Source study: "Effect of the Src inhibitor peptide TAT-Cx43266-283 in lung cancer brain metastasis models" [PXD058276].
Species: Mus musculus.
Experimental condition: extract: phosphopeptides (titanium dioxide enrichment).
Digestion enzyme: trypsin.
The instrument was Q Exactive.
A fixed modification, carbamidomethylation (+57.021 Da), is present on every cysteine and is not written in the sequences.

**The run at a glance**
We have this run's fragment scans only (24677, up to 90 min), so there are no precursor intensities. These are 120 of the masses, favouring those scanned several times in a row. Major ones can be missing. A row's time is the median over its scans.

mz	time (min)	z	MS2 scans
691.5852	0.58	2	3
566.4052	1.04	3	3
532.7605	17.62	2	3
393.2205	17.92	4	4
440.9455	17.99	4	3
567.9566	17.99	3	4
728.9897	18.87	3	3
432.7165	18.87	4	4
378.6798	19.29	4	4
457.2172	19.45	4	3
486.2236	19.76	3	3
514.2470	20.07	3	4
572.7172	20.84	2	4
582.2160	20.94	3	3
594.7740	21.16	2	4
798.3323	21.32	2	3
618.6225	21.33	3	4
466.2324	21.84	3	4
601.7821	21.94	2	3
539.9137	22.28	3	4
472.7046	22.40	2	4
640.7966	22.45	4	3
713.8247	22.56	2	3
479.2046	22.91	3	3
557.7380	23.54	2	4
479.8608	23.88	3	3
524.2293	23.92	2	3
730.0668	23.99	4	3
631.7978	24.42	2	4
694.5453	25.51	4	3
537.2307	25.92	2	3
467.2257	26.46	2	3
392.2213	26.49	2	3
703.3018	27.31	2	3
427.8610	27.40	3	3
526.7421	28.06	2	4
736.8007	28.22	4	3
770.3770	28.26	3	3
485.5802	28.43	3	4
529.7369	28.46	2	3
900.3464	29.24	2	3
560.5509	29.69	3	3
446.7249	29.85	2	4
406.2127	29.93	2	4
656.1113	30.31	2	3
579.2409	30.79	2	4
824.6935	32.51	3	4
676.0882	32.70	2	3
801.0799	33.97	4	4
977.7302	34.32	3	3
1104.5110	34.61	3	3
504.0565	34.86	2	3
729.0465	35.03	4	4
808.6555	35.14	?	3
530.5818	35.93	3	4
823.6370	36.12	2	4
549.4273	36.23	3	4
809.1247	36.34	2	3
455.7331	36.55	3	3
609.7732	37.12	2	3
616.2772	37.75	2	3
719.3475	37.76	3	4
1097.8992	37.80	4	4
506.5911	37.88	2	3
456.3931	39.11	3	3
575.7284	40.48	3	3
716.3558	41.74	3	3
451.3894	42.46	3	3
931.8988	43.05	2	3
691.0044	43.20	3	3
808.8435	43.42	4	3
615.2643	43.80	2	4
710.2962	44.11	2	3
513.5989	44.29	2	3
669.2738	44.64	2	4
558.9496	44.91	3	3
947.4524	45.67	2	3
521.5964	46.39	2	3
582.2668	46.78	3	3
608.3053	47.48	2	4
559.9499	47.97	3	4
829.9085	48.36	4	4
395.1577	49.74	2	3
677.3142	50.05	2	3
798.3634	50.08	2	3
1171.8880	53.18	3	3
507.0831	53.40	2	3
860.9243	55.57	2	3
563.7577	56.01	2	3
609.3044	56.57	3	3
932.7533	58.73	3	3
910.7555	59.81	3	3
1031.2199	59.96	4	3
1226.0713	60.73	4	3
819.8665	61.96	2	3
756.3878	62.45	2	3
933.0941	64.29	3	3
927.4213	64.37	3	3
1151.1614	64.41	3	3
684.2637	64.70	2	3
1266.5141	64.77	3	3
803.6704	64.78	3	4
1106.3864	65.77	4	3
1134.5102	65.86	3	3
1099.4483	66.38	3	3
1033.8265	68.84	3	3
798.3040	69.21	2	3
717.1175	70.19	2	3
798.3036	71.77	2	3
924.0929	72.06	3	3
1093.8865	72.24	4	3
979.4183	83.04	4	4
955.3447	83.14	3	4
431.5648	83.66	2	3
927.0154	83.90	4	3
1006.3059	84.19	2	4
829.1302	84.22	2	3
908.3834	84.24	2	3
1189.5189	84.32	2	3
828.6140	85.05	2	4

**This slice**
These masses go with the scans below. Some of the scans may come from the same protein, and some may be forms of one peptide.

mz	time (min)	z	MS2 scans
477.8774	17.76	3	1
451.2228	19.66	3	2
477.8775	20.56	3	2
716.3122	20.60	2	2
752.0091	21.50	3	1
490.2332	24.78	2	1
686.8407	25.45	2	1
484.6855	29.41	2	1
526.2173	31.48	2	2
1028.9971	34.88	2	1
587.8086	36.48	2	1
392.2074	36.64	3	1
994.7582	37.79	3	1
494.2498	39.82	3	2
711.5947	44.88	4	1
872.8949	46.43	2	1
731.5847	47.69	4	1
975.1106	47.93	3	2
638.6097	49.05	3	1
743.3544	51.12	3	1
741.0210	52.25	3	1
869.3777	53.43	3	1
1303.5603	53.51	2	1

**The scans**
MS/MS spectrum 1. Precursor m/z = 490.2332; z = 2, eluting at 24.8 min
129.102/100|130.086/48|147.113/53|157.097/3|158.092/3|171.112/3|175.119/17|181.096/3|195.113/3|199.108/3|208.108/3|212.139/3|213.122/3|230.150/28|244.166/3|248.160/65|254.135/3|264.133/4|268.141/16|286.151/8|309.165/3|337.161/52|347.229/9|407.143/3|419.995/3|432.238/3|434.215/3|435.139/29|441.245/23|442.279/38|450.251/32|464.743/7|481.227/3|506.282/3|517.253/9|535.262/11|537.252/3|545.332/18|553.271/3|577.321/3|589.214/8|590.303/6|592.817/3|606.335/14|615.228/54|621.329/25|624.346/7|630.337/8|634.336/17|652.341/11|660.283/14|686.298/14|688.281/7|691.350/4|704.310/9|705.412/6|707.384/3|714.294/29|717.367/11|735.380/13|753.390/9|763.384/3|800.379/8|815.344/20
ID: [-17.0265]-QRS[+79.9663]PTVTK, 99%
Source protein: Serine/arginine repetitive matrix protein 1 (Srrm1, Q52KI8)
Identified fragments: 147.113 y1 | 248.160 y2 | 347.229 y3 | 545.332 y5 | 268.141 b2 | 435.139 b3 | 129.102 y1-H2O | 130.086 y1-NH3 | 230.150 y2-H2O | 337.161 b3-H3PO4 | 434.215 b4-H3PO4 | 535.262 b5-H3PO4 | 615.228 b5-H2O | 634.336 b6-H3PO4 | 714.294 b6-H2O | 735.380 b7-H3PO4 | 815.344 b7-H2O | 407.143 a3 | 441.245 prec-H3PO4 2+ | 481.227 prec-H2O 2+ | 171.112 int(PT-CO) | 181.096 int(PT-H2O) | 199.108 int(PT)

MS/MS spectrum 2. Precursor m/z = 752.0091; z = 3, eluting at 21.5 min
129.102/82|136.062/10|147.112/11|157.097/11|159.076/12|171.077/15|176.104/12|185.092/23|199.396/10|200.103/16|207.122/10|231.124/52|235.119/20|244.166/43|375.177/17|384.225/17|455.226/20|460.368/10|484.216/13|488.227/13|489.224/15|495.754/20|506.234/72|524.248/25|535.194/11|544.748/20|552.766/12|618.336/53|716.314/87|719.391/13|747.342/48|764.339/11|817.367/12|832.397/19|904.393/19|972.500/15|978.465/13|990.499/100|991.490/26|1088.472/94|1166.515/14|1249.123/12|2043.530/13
ID: EEKHPASAQSTPSSTPHAS[+79.9663]PK, 99%
Source protein: Putative monooxygenase p33MONOX (P33monox, Q9DBN4)
Identified fragments: 147.112 y1 | 244.166 y2 | 716.314 y6 | 817.367 y7 | 904.393 y8 | 1088.472 y10 | 544.748 y10 2+ | 524.248 b4 | 978.465 b9 | 129.102 y1-H2O | 157.097 y3-H3PO4 2+ | 384.225 y4-H3PO4 | 618.336 y6-H3PO4 | 719.391 y7-H3PO4 | 990.499 y10-H3PO4 | 495.754 y10-H3PO4 2+ | 185.092 b3-H2O 2+ | 506.234 b4-H2O | 832.397 b8-H2O | 159.076 int(AS) | 200.103 int(AQ) | 207.122 int(HP-CO) | 235.119 int(HP) | 455.226 int(PASAQ)

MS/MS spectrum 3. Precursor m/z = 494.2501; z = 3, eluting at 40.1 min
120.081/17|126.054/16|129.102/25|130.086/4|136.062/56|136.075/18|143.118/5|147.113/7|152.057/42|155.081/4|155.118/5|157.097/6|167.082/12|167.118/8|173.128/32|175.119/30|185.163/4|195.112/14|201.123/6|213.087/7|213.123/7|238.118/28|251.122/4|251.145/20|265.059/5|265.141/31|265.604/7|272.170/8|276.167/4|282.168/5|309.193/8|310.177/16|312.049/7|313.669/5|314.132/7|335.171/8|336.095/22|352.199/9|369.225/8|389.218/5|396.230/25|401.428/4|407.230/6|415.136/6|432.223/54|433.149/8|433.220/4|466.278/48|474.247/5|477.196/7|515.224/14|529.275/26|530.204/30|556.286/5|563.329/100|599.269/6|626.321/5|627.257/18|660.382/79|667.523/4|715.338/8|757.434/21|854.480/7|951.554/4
ID: S[+79.9663]PAPPPPPPPPPPR, 99%
Source protein: Serine/arginine repetitive matrix protein 1 (Srrm1, Q52KI8)
Identified fragments: 175.119 y1 | 272.170 y2 | 369.225 y3 | 466.278 y4 | 563.329 y5 | 282.168 y5 2+ | 660.382 y6 | 757.434 y7 | 854.480 y8 | 951.554 y9 | 265.059 b2 | 336.095 b3 | 433.149 b4 | 530.204 b5 | 627.257 b6 | 352.199 y3-NH3 | 167.082 b2-H3PO4 | 238.118 b3-H3PO4 | 335.171 b4-H3PO4 | 415.136 b4-H2O | 432.223 b5-H3PO4 | 529.275 b6-H3PO4 | 626.321 b7-H3PO4 | 167.118 int(PP-CO) | 195.112 int(PP) | 389.218 int(PPPP)

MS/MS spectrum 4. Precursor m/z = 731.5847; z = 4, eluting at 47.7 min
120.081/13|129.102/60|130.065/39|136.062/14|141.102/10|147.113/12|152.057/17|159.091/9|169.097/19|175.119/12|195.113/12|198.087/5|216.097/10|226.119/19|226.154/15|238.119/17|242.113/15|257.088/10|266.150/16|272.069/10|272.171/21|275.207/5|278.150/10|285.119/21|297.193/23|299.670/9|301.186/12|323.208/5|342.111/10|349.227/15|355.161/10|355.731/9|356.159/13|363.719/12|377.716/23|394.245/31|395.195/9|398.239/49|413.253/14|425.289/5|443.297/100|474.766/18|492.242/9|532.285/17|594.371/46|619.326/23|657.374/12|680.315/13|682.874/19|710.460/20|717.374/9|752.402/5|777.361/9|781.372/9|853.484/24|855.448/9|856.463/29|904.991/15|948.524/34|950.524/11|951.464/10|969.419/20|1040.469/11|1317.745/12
ID: KPPAPPS[+79.9663]PVQSQS[+79.9663]PS[+79.9663]TNWSPAVPAKK, 30%; alternatively KPPAPPS[+79.9663]PVQSQS[+79.9663]PSTNWS[+79.9663]PAVPAKK, 25%; alternatively KPPAPPS[+79.9663]PVQSQS[+79.9663]PST[+79.9663]NWSPAVPAKK, 10%; alternatively KPPAPPS[+79.9663]PVQS[+79.9663]QSPS[+79.9663]TNWSPAVPAKK, 10%
Source protein: Serine/arginine repetitive matrix protein 1 (Srrm1, Q52KI8), if the peptide is right
Identified fragments under the best match: 147.113 y1 | 275.207 y2 | 443.297 y4 | 710.460 y7 | 355.731 y7 2+ | 226.154 b2 | 323.208 b3 | 394.245 b4 | 951.464 b9 | 129.102 y1-H2O | 425.289 y4-H2O | 682.874 y13-H3PO4 2+ | 657.374 b7-H3PO4 | 377.716 b8-H3PO4 2+ | 853.484 b9-H3PO4 | 266.150 int(PPA) | 297.193 int(PAK) | 159.091 imm. W

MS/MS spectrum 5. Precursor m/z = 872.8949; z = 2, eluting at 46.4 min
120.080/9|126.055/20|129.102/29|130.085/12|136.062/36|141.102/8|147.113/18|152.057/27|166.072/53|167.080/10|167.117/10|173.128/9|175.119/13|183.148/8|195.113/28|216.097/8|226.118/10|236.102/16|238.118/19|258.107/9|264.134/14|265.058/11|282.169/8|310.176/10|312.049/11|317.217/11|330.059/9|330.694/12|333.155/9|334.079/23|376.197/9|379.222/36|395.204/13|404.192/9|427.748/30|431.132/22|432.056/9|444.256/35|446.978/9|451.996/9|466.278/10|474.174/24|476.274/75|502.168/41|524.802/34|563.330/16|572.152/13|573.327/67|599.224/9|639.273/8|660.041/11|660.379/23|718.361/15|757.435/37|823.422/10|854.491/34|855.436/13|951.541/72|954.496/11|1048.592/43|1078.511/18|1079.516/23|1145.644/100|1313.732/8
Relative to scan 3, the neutral mass is about 264.05 Da heavier. The peaks in common include scan 3's b2, y1, y4, y5, y6, y7, y8 and y9.
ID: S[+79.9663]PS[+79.9663]PAPPPPPPPPPPR, 99%
Source protein: Serine/arginine repetitive matrix protein 1 (Srrm1, Q52KI8)
Identified fragments: 175.119 y1 | 466.278 y4 | 563.330 y5 | 660.379 y6 | 757.435 y7 | 854.491 y8 | 427.748 y8 2+ | 951.541 y9 | 476.274 y9 2+ | 1048.592 y10 | 524.802 y10 2+ | 1145.644 y11 | 573.327 y11 2+ | 1313.732 y13 | 265.058 b2 | 432.056 b3 | 167.080 b2-H3PO4 | 334.079 b3-H3PO4 | 431.132 b4-H3PO4 | 502.168 b5-H3PO4 | 599.224 b6-H3PO4 | 167.117 int(PP-CO) | 195.113 int(PP)

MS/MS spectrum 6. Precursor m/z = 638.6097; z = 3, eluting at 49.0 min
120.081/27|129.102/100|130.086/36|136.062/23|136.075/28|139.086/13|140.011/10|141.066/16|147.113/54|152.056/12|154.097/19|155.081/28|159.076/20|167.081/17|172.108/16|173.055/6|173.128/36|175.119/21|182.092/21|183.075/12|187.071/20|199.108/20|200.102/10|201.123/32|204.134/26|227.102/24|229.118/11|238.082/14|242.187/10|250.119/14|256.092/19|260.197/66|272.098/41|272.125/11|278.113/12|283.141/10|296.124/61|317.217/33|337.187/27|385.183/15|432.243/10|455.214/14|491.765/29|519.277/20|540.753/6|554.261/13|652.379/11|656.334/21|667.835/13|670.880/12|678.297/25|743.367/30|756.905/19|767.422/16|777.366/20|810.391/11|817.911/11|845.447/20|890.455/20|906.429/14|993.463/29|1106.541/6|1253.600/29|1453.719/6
ID: GES[+79.9663]PELDLSYSHSDLGK, 99%
Source protein: Myelin-associated glycoprotein (Mag, P20917)
Identified fragments: 147.113 y1 | 204.134 y2 | 317.217 y3 | 432.243 y4 | 519.277 y5 | 656.334 y6 | 743.367 y7 | 906.429 y8 | 993.463 y9 | 1106.541 y10 | 667.835 y12 2+ | 187.071 b2 | 129.102 y1-H2O | 130.086 y1-NH3 | 256.092 b3-H3PO4 | 159.076 a2 | 455.214 int(PELD) | 136.075 imm. Y

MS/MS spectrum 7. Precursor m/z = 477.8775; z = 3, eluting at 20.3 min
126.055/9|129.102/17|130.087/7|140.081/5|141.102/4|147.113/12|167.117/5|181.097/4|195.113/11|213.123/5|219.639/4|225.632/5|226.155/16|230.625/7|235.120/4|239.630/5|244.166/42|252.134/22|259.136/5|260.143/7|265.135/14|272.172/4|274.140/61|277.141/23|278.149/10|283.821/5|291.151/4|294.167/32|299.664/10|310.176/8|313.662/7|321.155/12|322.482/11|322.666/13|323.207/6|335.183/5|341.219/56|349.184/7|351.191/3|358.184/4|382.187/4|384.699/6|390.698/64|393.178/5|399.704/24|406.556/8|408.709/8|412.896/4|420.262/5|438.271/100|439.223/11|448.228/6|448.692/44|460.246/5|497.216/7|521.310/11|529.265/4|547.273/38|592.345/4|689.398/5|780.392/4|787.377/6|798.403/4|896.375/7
ID: HRPSS[+79.9663]PAT[+79.9663]PPPK, 80%; alternatively HRPS[+79.9663]SPAT[+79.9663]PPPK, 15%
Source protein: Serine/arginine repetitive matrix protein 1 (Srrm1, Q52KI8)
Identified fragments under the best match: 147.113 y1 | 244.166 y2 | 341.219 y3 | 438.271 y4 | 219.639 y4 2+ | 787.377 y7 | 294.167 b2 | 239.630 b4 2+ | 129.102 y1-H2O | 130.087 y1-NH3 | 226.155 y2-H2O | 323.207 y3-H2O | 420.262 y4-H2O | 521.310 y5-H3PO4 | 592.345 y6-H3PO4 | 689.398 y7-H3PO4 | 277.141 b2-NH3 | 460.246 b4-H2O | 230.625 b4-H2O 2+ | 547.273 b5-H3PO4 | 274.140 b5-H3PO4 2+ | 322.666 b6-H3PO4 2+ | 358.184 b7-H3PO4 2+ | 896.375 b8-H3PO4 | 448.692 b8-H3PO4 2+ | 497.216 b9-H3PO4 2+ | 167.117 int(PP-CO) | 195.113 int(PP)

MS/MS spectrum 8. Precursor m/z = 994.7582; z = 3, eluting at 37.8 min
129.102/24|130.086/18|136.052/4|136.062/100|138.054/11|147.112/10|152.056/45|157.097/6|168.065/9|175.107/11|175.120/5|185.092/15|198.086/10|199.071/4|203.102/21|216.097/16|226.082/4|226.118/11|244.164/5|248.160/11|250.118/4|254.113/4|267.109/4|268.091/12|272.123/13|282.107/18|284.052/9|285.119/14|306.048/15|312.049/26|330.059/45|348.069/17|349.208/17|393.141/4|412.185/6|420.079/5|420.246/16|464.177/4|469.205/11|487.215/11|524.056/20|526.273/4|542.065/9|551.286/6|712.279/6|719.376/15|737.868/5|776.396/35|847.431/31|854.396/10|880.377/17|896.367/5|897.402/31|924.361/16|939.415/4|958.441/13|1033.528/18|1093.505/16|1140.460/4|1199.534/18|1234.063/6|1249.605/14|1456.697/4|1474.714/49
ID: TTSQS[+79.9663]PDAQASCGHPQTDSVAGPAMATTK, 85%; alternatively TTS[+79.9663]QSPDAQASCGHPQTDSVAGPAMATTK, 10%
Source protein: Diacylglycerol kinase eta (Dgkh, D3YXJ0)
Identified fragments under the best match: 147.112 y1 | 248.160 y2 | 349.208 y3 | 175.107 y3 2+ | 420.246 y4 | 551.286 y5 | 719.376 y7 | 776.396 y8 | 847.431 y9 | 1033.528 y11 | 1249.605 y13 | 1474.714 y15 | 737.868 y15 2+ | 958.441 y19 2+ | 1093.505 y22 2+ | 1199.534 y24 2+ | 203.102 b2 | 129.102 y1-H2O | 130.086 y1-NH3 | 1456.697 y15-H2O | 1234.063 y25-H3PO4 2+ | 185.092 b2-H2O | 272.123 b3-H2O | 487.215 b5-H3PO4 | 226.118 int(AGP)

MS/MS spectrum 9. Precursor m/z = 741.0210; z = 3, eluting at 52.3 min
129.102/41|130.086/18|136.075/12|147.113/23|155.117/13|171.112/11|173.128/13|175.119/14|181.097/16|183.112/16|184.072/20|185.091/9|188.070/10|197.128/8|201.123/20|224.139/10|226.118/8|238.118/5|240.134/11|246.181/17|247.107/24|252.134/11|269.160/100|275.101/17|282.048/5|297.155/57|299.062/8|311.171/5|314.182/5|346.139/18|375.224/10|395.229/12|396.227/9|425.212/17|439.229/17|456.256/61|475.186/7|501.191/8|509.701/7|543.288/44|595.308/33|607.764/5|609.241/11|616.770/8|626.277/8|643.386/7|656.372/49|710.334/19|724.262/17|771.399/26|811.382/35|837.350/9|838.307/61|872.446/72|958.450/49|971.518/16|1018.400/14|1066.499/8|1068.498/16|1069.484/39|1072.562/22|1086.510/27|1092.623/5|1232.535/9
ID: RGS[+79.9663]DIDNPTLTVTDISPPSR, 99%
Source protein: mitogen-activated protein kinase kinase kinase (Map3k2, G5E8L8)
Identified fragments: 175.119 y1 | 456.256 y4 | 543.288 y5 | 656.372 y6 | 771.399 y7 | 872.446 y8 | 971.518 y9 | 1072.562 y10 | 609.241 b5 | 724.262 b6 | 838.307 b7 | 439.229 y4-NH3 | 1018.400 b9-H2O | 509.701 b9-H2O 2+ | 1232.535 b11-H2O | 616.770 b11-H2O 2+ | 395.229 int(ISPP)

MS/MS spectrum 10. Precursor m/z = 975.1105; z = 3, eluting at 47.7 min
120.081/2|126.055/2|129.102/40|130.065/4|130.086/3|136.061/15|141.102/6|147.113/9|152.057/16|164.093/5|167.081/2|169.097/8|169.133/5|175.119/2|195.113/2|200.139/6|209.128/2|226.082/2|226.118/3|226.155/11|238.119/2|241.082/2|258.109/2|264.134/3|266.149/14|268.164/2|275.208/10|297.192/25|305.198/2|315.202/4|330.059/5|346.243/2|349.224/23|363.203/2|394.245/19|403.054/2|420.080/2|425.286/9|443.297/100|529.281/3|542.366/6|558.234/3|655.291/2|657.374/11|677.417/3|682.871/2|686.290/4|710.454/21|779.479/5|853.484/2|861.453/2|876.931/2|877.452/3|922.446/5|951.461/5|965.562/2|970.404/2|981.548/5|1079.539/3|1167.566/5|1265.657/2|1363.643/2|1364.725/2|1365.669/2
ID: KPPAPPS[+79.9663]PVQSQS[+79.9663]PSTNWS[+79.9663]PAVPAKK, 75%; alternatively KPPAPPS[+79.9663]PVQS[+79.9663]QSPSTNWS[+79.9663]PAVPAKK, 20%
Source protein: Serine/arginine repetitive matrix protein 1 (Srrm1, Q52KI8)
Identified fragments under the best match: 147.113 y1 | 275.208 y2 | 346.243 y3 | 443.297 y4 | 542.366 y5 | 710.454 y7 | 877.452 y8 | 1365.669 y12 | 226.155 b2 | 394.245 b4 | 951.461 b9 | 1079.539 b10 | 129.102 y1-H2O | 130.086 y1-NH3 | 425.286 y4-H2O | 779.479 y8-H3PO4 | 965.562 y9-H3PO4 | 1364.725 y13-H3PO4 | 682.871 y13-H3PO4 2+ | 209.128 b2-NH3 | 305.198 b3-H2O | 657.374 b7-H3PO4 | 853.484 b9-H3PO4 | 981.548 b10-H3PO4 | 1363.643 b13-H3PO4 | 141.102 int(PA-CO) | 169.097 int(PA) | 195.113 int(PP) | 200.139 int(AK) | 266.149 int(PPA) | 268.164 int(PAV) | 297.192 int(PAK) | 363.203 int(PPAP) | 558.234 int(PPS[+79.9663]PV) | 686.290 int(PPS[+79.9663]PVQ)

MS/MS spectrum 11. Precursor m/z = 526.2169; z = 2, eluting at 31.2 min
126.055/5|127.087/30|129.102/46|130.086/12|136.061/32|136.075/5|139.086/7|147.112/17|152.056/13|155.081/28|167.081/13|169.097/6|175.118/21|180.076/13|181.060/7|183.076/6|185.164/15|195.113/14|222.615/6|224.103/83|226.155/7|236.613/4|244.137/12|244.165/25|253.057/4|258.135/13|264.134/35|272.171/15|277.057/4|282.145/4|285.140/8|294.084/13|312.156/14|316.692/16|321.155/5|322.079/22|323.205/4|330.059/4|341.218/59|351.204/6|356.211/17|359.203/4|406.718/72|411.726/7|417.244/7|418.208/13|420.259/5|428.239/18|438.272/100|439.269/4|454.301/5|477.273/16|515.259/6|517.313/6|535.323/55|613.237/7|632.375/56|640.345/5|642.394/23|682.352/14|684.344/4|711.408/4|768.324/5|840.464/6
ID: T[+79.9663]AS[+79.9663]PPPPPK, 99%
Source protein: Serine/arginine repetitive matrix protein 1 (Srrm1, Q52KI8)
Identified fragments: 147.112 y1 | 244.165 y2 | 341.218 y3 | 438.272 y4 | 535.323 y5 | 632.375 y6 | 316.692 y6 2+ | 253.057 b2 | 129.102 y1-H2O | 130.086 y1-NH3 | 226.155 y2-H2O | 323.205 y3-H2O | 420.259 y4-H2O | 351.204 y7-H3PO4 2+ | 155.081 b2-H3PO4 | 322.079 b3-H3PO4 | 613.237 b6-H3PO4

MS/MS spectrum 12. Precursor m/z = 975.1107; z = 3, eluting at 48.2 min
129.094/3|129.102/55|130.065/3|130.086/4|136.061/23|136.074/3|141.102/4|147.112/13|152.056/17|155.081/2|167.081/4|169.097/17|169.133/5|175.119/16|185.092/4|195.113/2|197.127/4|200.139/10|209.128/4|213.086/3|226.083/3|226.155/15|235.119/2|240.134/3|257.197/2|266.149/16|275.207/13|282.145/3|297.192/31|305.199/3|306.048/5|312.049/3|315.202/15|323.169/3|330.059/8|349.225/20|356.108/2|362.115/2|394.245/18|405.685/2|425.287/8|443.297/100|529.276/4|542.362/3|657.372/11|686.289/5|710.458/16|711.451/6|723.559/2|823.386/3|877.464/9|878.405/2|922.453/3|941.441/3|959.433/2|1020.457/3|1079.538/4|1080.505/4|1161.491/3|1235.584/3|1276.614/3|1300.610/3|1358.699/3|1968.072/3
ID: KPPAPPS[+79.9663]PVQSQS[+79.9663]PSTNWS[+79.9663]PAVPAKK, 45%; alternatively KPPAPPS[+79.9663]PVQSQSPS[+79.9663]TNWS[+79.9663]PAVPAKK, 15%; alternatively KPPAPPS[+79.9663]PVQS[+79.9663]QSPSTNWS[+79.9663]PAVPAKK, 15%; alternatively KPPAPPS[+79.9663]PVQSQSPST[+79.9663]NWS[+79.9663]PAVPAKK, 5%
Source protein: Serine/arginine repetitive matrix protein 1 (Srrm1, Q52KI8)
Identified fragments under the best match: 147.112 y1 | 275.207 y2 | 443.297 y4 | 542.362 y5 | 710.458 y7 | 877.464 y8 | 226.155 b2 | 394.245 b4 | 1079.538 b10 | 129.102 y1-H2O | 130.086 y1-NH3 | 257.197 y2-H2O | 425.287 y4-H2O | 1300.610 y24-H3PO4 2+ | 209.128 b2-NH3 | 305.199 b3-H2O | 657.372 b7-H3PO4 | 1276.614 b12-H2O | 266.149 int(PPA) | 297.192 int(PAK) | 686.289 int(PPS[+79.9663]PVQ)

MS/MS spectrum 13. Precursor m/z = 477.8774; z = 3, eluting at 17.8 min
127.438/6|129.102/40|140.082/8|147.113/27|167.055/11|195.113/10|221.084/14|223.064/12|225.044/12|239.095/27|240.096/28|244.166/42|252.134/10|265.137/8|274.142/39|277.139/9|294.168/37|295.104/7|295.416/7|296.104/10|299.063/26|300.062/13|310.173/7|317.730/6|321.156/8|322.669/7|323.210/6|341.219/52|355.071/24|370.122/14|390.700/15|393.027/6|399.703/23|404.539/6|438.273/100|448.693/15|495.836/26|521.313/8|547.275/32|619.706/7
ID: HRPSS[+79.9663]PAT[+79.9663]PPPK, 80%; alternatively HRPS[+79.9663]SPAT[+79.9663]PPPK, 15%
Source protein: Serine/arginine repetitive matrix protein 1 (Srrm1, Q52KI8)
Identified fragments under the best match: 147.113 y1 | 244.166 y2 | 341.219 y3 | 438.273 y4 | 294.168 b2 | 129.102 y1-H2O | 323.210 y3-H2O | 521.313 y5-H3PO4 | 277.139 b2-NH3 | 547.275 b5-H3PO4 | 274.142 b5-H3PO4 2+ | 322.669 b6-H3PO4 2+ | 448.693 b8-H3PO4 2+ | 195.113 int(PP)

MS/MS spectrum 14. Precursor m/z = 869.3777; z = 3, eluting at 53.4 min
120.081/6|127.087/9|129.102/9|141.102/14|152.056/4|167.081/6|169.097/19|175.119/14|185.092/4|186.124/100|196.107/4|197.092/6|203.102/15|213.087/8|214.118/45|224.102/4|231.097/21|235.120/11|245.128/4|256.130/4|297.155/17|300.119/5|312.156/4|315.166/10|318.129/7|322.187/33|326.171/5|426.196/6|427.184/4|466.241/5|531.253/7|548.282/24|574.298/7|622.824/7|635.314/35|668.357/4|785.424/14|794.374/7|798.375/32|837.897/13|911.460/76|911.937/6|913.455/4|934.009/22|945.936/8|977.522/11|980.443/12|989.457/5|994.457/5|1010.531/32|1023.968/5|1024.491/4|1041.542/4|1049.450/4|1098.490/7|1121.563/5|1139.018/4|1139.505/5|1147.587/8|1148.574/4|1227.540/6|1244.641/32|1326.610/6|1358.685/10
ID: NVTESSS[+79.9663]FSGGDNPHVLYSPEFR, 80%; alternatively NVTESS[+79.9663]SFSGGDNPHVLYSPEFR, 15%
Source protein: Myelin-associated glycoprotein (Mag, P20917)
Identified fragments under the best match: 175.119 y1 | 322.187 y2 | 548.282 y4 | 635.314 y5 | 798.375 y6 | 911.460 y7 | 1010.531 y8 | 1147.587 y9 | 574.298 y9 2+ | 1244.641 y10 | 622.824 y10 2+ | 1358.685 y11 | 794.374 y14 2+ | 837.897 y15 2+ | 214.118 b2 | 315.166 b3 | 531.253 y4-NH3 | 945.936 y17-H3PO4 2+ | 989.457 y18-H3PO4 2+ | 196.107 b2-H2O | 197.092 b2-NH3 | 297.155 b3-H2O | 426.196 b4-H2O | 427.184 b4-NH3 | 186.124 a2 | 167.081 int(SP-H2O) | 185.092 int(SP) | 203.102 int(TE-CO) | 213.087 int(TE-H2O) | 231.097 int(TE) | 235.120 int(PH) | 300.119 int(TES-H2O) | 318.129 int(TES) | 120.081 imm. F

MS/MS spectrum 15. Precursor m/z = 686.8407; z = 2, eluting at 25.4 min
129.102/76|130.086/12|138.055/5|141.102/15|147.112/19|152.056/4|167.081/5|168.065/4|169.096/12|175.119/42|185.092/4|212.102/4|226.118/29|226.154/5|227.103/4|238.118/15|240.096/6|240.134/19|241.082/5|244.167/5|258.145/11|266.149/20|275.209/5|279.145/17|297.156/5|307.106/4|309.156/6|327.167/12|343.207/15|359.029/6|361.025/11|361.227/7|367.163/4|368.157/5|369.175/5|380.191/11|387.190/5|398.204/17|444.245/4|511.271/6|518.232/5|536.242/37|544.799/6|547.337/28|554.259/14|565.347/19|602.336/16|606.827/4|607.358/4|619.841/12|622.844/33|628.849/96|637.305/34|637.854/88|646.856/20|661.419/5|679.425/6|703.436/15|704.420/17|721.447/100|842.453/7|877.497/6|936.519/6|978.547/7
ID: APQTSS[+79.9663]PPPVRR, 95%
Source protein: Serine/arginine repetitive matrix protein 1 (Srrm1, Q52KI8)
Identified fragments: 175.119 y1 | 721.447 y6 | 361.227 y6 2+ | 169.096 b2 | 297.156 b3 | 398.204 b4 | 704.420 y6-NH3 | 877.497 y8-H3PO4 | 978.547 y9-H3PO4 | 602.336 y11-H3PO4 2+ | 279.145 b3-H2O | 380.191 b4-H2O | 554.259 b6-H3PO4 | 141.102 a2 | 637.854 prec-H3PO4 2+ | 309.156 int(PQT-H2O) | 327.167 int(PQT) | 547.337 int(PPPVR)

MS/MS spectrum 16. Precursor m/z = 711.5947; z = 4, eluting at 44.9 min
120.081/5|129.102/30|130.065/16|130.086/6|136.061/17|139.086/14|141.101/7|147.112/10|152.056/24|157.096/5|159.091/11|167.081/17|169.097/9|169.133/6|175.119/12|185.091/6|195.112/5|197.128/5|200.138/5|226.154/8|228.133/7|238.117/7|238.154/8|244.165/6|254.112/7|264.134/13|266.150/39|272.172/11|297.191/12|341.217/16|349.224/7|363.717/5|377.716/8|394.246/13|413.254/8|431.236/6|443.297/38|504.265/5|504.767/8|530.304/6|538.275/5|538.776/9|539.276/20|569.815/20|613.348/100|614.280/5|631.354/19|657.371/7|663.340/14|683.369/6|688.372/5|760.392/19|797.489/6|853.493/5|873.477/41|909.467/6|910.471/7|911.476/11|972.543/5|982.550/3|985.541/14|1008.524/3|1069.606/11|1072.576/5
ID: unassigned

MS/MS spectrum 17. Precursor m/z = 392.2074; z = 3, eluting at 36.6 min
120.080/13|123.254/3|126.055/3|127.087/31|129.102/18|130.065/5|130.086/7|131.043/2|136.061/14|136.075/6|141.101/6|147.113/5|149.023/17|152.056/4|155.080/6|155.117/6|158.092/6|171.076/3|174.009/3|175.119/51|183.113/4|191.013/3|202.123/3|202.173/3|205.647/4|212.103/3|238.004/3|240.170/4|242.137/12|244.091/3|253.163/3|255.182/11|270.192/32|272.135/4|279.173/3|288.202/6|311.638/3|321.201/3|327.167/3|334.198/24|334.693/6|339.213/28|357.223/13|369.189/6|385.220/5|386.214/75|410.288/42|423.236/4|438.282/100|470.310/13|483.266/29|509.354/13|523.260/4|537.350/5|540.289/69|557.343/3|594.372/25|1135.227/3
ID: RLS[+79.9663]VVGPPNR, 99%
Source protein: mitogen-activated protein kinase kinase kinase (Map3k2, G5E8L8)
Identified fragments: 175.119 y1 | 386.214 y3 | 483.266 y4 | 242.137 y4 2+ | 540.289 y5 | 270.192 b2 | 158.092 y1-NH3 | 272.135 y2-NH3 | 369.189 y3-NH3 | 523.260 y5-NH3 | 253.163 b2-NH3 | 127.087 b2-NH3 2+ | 339.213 b3-H3PO4 | 438.282 b4-H3PO4 | 537.350 b5-H3PO4 | 594.372 b6-H3PO4 | 155.080 int(GP) | 212.103 int(PN)

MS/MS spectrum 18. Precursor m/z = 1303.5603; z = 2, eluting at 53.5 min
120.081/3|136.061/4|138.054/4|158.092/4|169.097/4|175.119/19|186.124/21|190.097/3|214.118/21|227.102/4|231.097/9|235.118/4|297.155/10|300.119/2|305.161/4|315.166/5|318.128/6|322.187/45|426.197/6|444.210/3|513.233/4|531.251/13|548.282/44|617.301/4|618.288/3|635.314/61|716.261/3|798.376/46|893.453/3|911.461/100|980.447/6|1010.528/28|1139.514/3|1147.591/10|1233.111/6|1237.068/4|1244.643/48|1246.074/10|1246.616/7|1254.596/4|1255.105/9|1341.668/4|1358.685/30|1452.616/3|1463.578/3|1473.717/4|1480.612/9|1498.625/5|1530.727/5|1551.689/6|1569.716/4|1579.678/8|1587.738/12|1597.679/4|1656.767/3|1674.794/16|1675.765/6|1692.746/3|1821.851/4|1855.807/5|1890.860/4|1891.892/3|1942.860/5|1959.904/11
ID: NVTES[+79.9663]SSFSGGDNPHVLYSPEFR, 40%; alternatively NVTESSS[+79.9663]FSGGDNPHVLYSPEFR, 35%; alternatively NVTESS[+79.9663]SFSGGDNPHVLYSPEFR, 25%
Source protein: Myelin-associated glycoprotein (Mag, P20917)
Identified fragments under the best match: 175.119 y1 | 322.187 y2 | 548.282 y4 | 635.314 y5 | 798.376 y6 | 911.461 y7 | 1010.528 y8 | 1147.591 y9 | 1244.643 y10 | 1358.685 y11 | 1473.717 y12 | 1530.727 y13 | 1674.794 y15 | 1821.851 y16 | 214.118 b2 | 315.166 b3 | 444.210 b4 | 158.092 y1-NH3 | 305.161 y2-NH3 | 531.251 y4-NH3 | 617.301 y5-H2O | 618.288 y5-NH3 | 893.453 y7-H2O | 1341.668 y11-NH3 | 1656.767 y15-H2O | 1890.860 y17-H2O | 297.155 b3-H2O | 426.197 b4-H2O | 513.233 b5-H3PO4 | 1498.625 b15-H3PO4 | 1597.679 b16-H3PO4 | 186.124 a2 | 227.102 int(PE) | 231.097 int(TE) | 235.118 int(PH) | 120.081 imm. F

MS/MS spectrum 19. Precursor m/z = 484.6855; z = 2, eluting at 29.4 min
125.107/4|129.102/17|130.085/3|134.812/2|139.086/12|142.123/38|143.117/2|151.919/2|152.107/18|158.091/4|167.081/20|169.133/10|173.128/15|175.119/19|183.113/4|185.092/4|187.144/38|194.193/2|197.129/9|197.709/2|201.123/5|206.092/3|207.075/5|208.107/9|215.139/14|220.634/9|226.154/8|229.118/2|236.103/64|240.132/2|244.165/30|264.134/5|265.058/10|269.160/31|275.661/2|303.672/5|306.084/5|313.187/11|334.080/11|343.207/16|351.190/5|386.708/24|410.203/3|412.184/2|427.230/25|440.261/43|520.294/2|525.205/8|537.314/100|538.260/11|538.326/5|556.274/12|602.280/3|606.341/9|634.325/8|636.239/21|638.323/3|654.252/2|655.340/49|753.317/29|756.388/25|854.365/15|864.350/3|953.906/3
ID: S[+79.9663]PS[+79.9663]PPPAR, 99%
Source protein: Serine/arginine repetitive matrix protein 1 (Srrm1, Q52KI8)
Identified fragments: 175.119 y1 | 343.207 y3 | 440.261 y4 | 220.634 y4 2+ | 537.314 y5 | 269.160 y5 2+ | 265.058 b2 | 158.091 y1-NH3 | 606.341 y6-H3PO4 | 303.672 y6-H3PO4 2+ | 167.081 b2-H3PO4 | 334.080 b3-H3PO4

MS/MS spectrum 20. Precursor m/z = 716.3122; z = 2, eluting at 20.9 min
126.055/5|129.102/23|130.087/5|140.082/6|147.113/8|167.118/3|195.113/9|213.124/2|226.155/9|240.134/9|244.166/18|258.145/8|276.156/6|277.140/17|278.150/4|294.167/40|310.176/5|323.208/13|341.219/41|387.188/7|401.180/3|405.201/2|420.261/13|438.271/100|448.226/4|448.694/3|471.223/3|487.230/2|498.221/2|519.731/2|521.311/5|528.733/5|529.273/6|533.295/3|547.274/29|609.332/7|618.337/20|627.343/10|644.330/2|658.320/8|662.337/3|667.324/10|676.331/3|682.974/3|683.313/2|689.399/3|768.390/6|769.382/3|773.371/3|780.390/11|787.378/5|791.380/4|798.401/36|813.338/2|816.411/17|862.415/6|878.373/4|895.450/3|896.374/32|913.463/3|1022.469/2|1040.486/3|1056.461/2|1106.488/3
ID: HRPSS[+79.9663]PAT[+79.9663]PPPK, 75%; alternatively HRPS[+79.9663]SPAT[+79.9663]PPPK, 20%
Source protein: Serine/arginine repetitive matrix protein 1 (Srrm1, Q52KI8)
Identified fragments under the best match: 147.113 y1 | 244.166 y2 | 341.219 y3 | 438.271 y4 | 787.378 y7 | 294.167 b2 | 813.338 b7 | 129.102 y1-H2O | 130.087 y1-NH3 | 226.155 y2-H2O | 323.208 y3-H2O | 420.261 y4-H2O | 521.311 y5-H3PO4 | 689.399 y7-H3PO4 | 1040.486 y10-H3PO4 | 276.156 b2-H2O | 277.140 b2-NH3 | 547.274 b5-H3PO4 | 644.330 b6-H3PO4 | 896.374 b8-H3PO4 | 448.694 b8-H3PO4 2+ | 667.324 prec-H3PO4 2+ | 167.118 int(PP-CO) | 195.113 int(PP)

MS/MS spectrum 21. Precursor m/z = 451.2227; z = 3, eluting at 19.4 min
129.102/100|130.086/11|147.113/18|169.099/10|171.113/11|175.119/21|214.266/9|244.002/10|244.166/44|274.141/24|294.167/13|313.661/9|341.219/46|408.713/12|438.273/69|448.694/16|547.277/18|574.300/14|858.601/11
ID: HRPSS[+79.9663]PATPPPK, 70%; alternatively HRPS[+79.9663]SPATPPPK, 25%
Source protein: Serine/arginine repetitive matrix protein 1 (Srrm1, Q52KI8)
Identified fragments under the best match: 147.113 y1 | 244.166 y2 | 341.219 y3 | 171.113 y3 2+ | 438.273 y4 | 294.167 b2 | 129.102 y1-H2O | 130.086 y1-NH3 | 547.277 b5-H3PO4 | 274.141 b5-H3PO4 2+ | 408.713 b8-H3PO4 2+ | 448.694 b8-H2O 2+ | 169.099 int(PA)

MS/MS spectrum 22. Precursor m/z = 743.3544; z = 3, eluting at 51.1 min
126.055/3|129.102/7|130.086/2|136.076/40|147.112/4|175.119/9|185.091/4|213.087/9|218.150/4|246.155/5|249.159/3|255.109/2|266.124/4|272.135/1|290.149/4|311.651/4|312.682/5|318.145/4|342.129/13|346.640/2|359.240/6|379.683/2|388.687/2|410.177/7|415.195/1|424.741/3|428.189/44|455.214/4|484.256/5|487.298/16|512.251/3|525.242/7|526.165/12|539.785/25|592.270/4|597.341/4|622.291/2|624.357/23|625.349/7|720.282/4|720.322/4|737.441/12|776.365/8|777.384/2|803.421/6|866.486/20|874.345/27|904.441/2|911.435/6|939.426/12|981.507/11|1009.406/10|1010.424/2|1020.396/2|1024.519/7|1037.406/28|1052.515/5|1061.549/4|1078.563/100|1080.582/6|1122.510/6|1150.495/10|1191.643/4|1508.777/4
ID: DRSS[+79.9663]PPPGYIPDELHQIAR, 75%; alternatively DRS[+79.9663]SPPPGYIPDELHQIAR, 20%
Source protein: mitogen-activated protein kinase kinase kinase (Map3k2, G5E8L8)
Identified fragments under the best match: 175.119 y1 | 246.155 y2 | 359.240 y3 | 487.298 y4 | 624.357 y5 | 312.682 y5 2+ | 737.441 y6 | 866.486 y7 | 981.507 y8 | 1078.563 y9 | 539.785 y9 2+ | 1191.643 y10 | 1508.777 y13 | 803.421 y14 2+ | 272.135 b2 | 526.165 b4 | 874.345 b8 | 1037.406 b9 | 1150.495 b10 | 424.741 y7-H2O 2+ | 255.109 b2-NH3 | 428.189 b4-H3PO4 | 525.242 b5-H3PO4 | 622.291 b6-H3PO4 | 311.651 b6-H3PO4 2+ | 776.365 b8-H3PO4 | 388.687 b8-H3PO4 2+ | 939.426 b9-H3PO4 | 1052.515 b10-H3PO4 | 185.091 int(PD-CO) | 213.087 int(PD) | 266.124 int(HQ) | 318.145 int(PGY) | 342.129 int(PDE) | 415.195 int(PPGY) | 455.214 int(IPDE) | 512.251 int(PPPGY) | 592.270 int(PDELH) | 136.076 imm. Y

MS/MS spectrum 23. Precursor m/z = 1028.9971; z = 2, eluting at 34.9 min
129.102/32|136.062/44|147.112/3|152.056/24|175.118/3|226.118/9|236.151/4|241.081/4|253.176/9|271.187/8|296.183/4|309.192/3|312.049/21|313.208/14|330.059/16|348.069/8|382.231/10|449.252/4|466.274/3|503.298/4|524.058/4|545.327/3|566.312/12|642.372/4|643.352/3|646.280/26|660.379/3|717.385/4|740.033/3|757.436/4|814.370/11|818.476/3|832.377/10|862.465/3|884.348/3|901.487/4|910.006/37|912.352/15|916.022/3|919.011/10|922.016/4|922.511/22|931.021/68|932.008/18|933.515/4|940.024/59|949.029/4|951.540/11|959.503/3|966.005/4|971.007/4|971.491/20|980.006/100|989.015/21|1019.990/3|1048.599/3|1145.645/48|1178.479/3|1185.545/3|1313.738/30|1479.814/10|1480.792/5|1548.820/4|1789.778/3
Compared with scan 5, this peptide measures about 312.20 Da heavier. The peaks in common include scan 5's y1, y4, y6, y7, y9, y10, y11 and y13.
ID: RRS[+79.9663]PS[+79.9663]PAPPPPPPPPPPR, 99%
Source protein: Serine/arginine repetitive matrix protein 1 (Srrm1, Q52KI8)
Identified fragments: 175.118 y1 | 466.274 y4 | 660.379 y6 | 757.436 y7 | 951.540 y9 | 1048.599 y10 | 1145.645 y11 | 1313.738 y13 | 313.208 b2 | 912.352 b7 | 449.252 y4-NH3 | 643.352 y6-NH3 | 1479.814 y15-H3PO4 | 296.183 b2-NH3 | 382.231 b3-H3PO4 | 646.280 b5-H3PO4 | 814.370 b7-H3PO4 | 884.348 a7 | 980.006 prec-H3PO4 2+ | 1019.990 prec-H2O 2+

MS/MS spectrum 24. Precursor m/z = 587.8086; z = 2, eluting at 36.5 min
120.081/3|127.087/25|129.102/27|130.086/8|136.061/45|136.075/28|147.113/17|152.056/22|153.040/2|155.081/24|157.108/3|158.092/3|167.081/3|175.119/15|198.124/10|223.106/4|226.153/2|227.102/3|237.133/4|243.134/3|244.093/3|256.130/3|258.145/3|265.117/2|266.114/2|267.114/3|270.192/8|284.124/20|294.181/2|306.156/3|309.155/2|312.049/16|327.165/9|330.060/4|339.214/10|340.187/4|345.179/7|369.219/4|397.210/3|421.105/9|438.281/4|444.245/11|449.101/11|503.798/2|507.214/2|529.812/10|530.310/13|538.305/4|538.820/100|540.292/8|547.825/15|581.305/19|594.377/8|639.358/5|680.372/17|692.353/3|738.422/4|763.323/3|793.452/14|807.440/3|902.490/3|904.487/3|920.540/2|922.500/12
The same neutral mass as scan 17, in a different charge state and at about the same time. Recurring here: that scan's b2, y1 and y5.
ID: RLS[+79.9663]VVGPPNR, 99%
Source protein: mitogen-activated protein kinase kinase kinase (Map3k2, G5E8L8)
Identified fragments: 175.119 y1 | 540.292 y5 | 639.358 y6 | 738.422 y7 | 270.192 b2 | 692.353 b6 | 157.108 y1-H2O | 158.092 y1-NH3 | 807.440 y8-H3PO4 | 920.540 y9-H3PO4 | 339.214 b3-H3PO4 | 438.281 b4-H3PO4 | 594.377 b6-H3PO4 | 538.820 prec-H3PO4 2+ | 309.155 int(PPN)

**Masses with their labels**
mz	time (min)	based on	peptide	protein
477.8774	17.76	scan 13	HRPSS[+79.9663]PAT[+79.9663]PPPK (site uncertain)	Srrm1
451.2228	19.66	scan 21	HRPSS[+79.9663]PATPPPK (site uncertain)	Srrm1
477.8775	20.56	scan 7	HRPSS[+79.9663]PAT[+79.9663]PPPK (site uncertain)	Srrm1
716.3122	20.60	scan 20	HRPSS[+79.9663]PAT[+79.9663]PPPK (site uncertain)	Srrm1
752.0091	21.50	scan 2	EEKHPASAQSTPSSTPHAS[+79.9663]PK	P33monox
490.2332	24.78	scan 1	[-17.0265]-QRS[+79.9663]PTVTK	Srrm1
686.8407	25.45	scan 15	APQTSS[+79.9663]PPPVRR	Srrm1
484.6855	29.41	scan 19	S[+79.9663]PS[+79.9663]PPPAR	Srrm1
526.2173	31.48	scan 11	T[+79.9663]AS[+79.9663]PPPPPK	Srrm1
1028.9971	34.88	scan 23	RRS[+79.9663]PS[+79.9663]PAPPPPPPPPPPR	Srrm1
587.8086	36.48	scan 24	RLS[+79.9663]VVGPPNR	Map3k2
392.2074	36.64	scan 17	RLS[+79.9663]VVGPPNR	Map3k2
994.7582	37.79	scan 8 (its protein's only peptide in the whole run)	TTSQS[+79.9663]PDAQASCGHPQTDSVAGPAMATTK (site uncertain)	Dgkh (rests on one peptide)
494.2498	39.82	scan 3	S[+79.9663]PAPPPPPPPPPPR	Srrm1
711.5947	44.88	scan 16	not assigned	-
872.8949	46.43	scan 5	S[+79.9663]PS[+79.9663]PAPPPPPPPPPPR	Srrm1
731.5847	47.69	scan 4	KPPAPPS[+79.9663]PVQSQS[+79.9663]PS[+79.9663]TNWSPAVPAKK (only a guess)	Srrm1, if the peptide is right
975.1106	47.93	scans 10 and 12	KPPAPPS[+79.9663]PVQSQS[+79.9663]PSTNWS[+79.9663]PAVPAKK (site uncertain)	Srrm1
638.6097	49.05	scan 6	GES[+79.9663]PELDLSYSHSDLGK	Mag
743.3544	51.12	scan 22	DRSS[+79.9663]PPPGYIPDELHQIAR (site uncertain)	Map3k2
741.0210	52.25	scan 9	RGS[+79.9663]DIDNPTLTVTDISPPSR	Map3k2
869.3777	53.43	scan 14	NVTESSS[+79.9663]FSGGDNPHVLYSPEFR (site uncertain)	Mag
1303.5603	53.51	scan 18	NVTES[+79.9663]SSFSGGDNPHVLYSPEFR (site uncertain)	Mag

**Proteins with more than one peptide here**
- Scans 1, 3, 5, 7, 10, 11, 12, 13, 15, 19, 20, 21 and 23: 9 peptides of Serine/arginine repetitive matrix protein 1 (Srrm1, Q52KI8). These scans cover residues 397-408, 561-568, 570-587, 633-641, 662-669, 709-720 and 804-829 of its 946 residues. Scan 4 may belong here too.
- Scans 6, 14 and 18: 2 peptides of Myelin-associated glycoprotein (Mag, P20917). These scans cover residues 541-563 and 589-605 of its 627 residues.
- Scans 9, 17, 22 and 24: 3 peptides of mitogen-activated protein kinase kinase kinase (Map3k2, G5E8L8). These scans cover residues 151-179 and 329-348 of its 619 residues.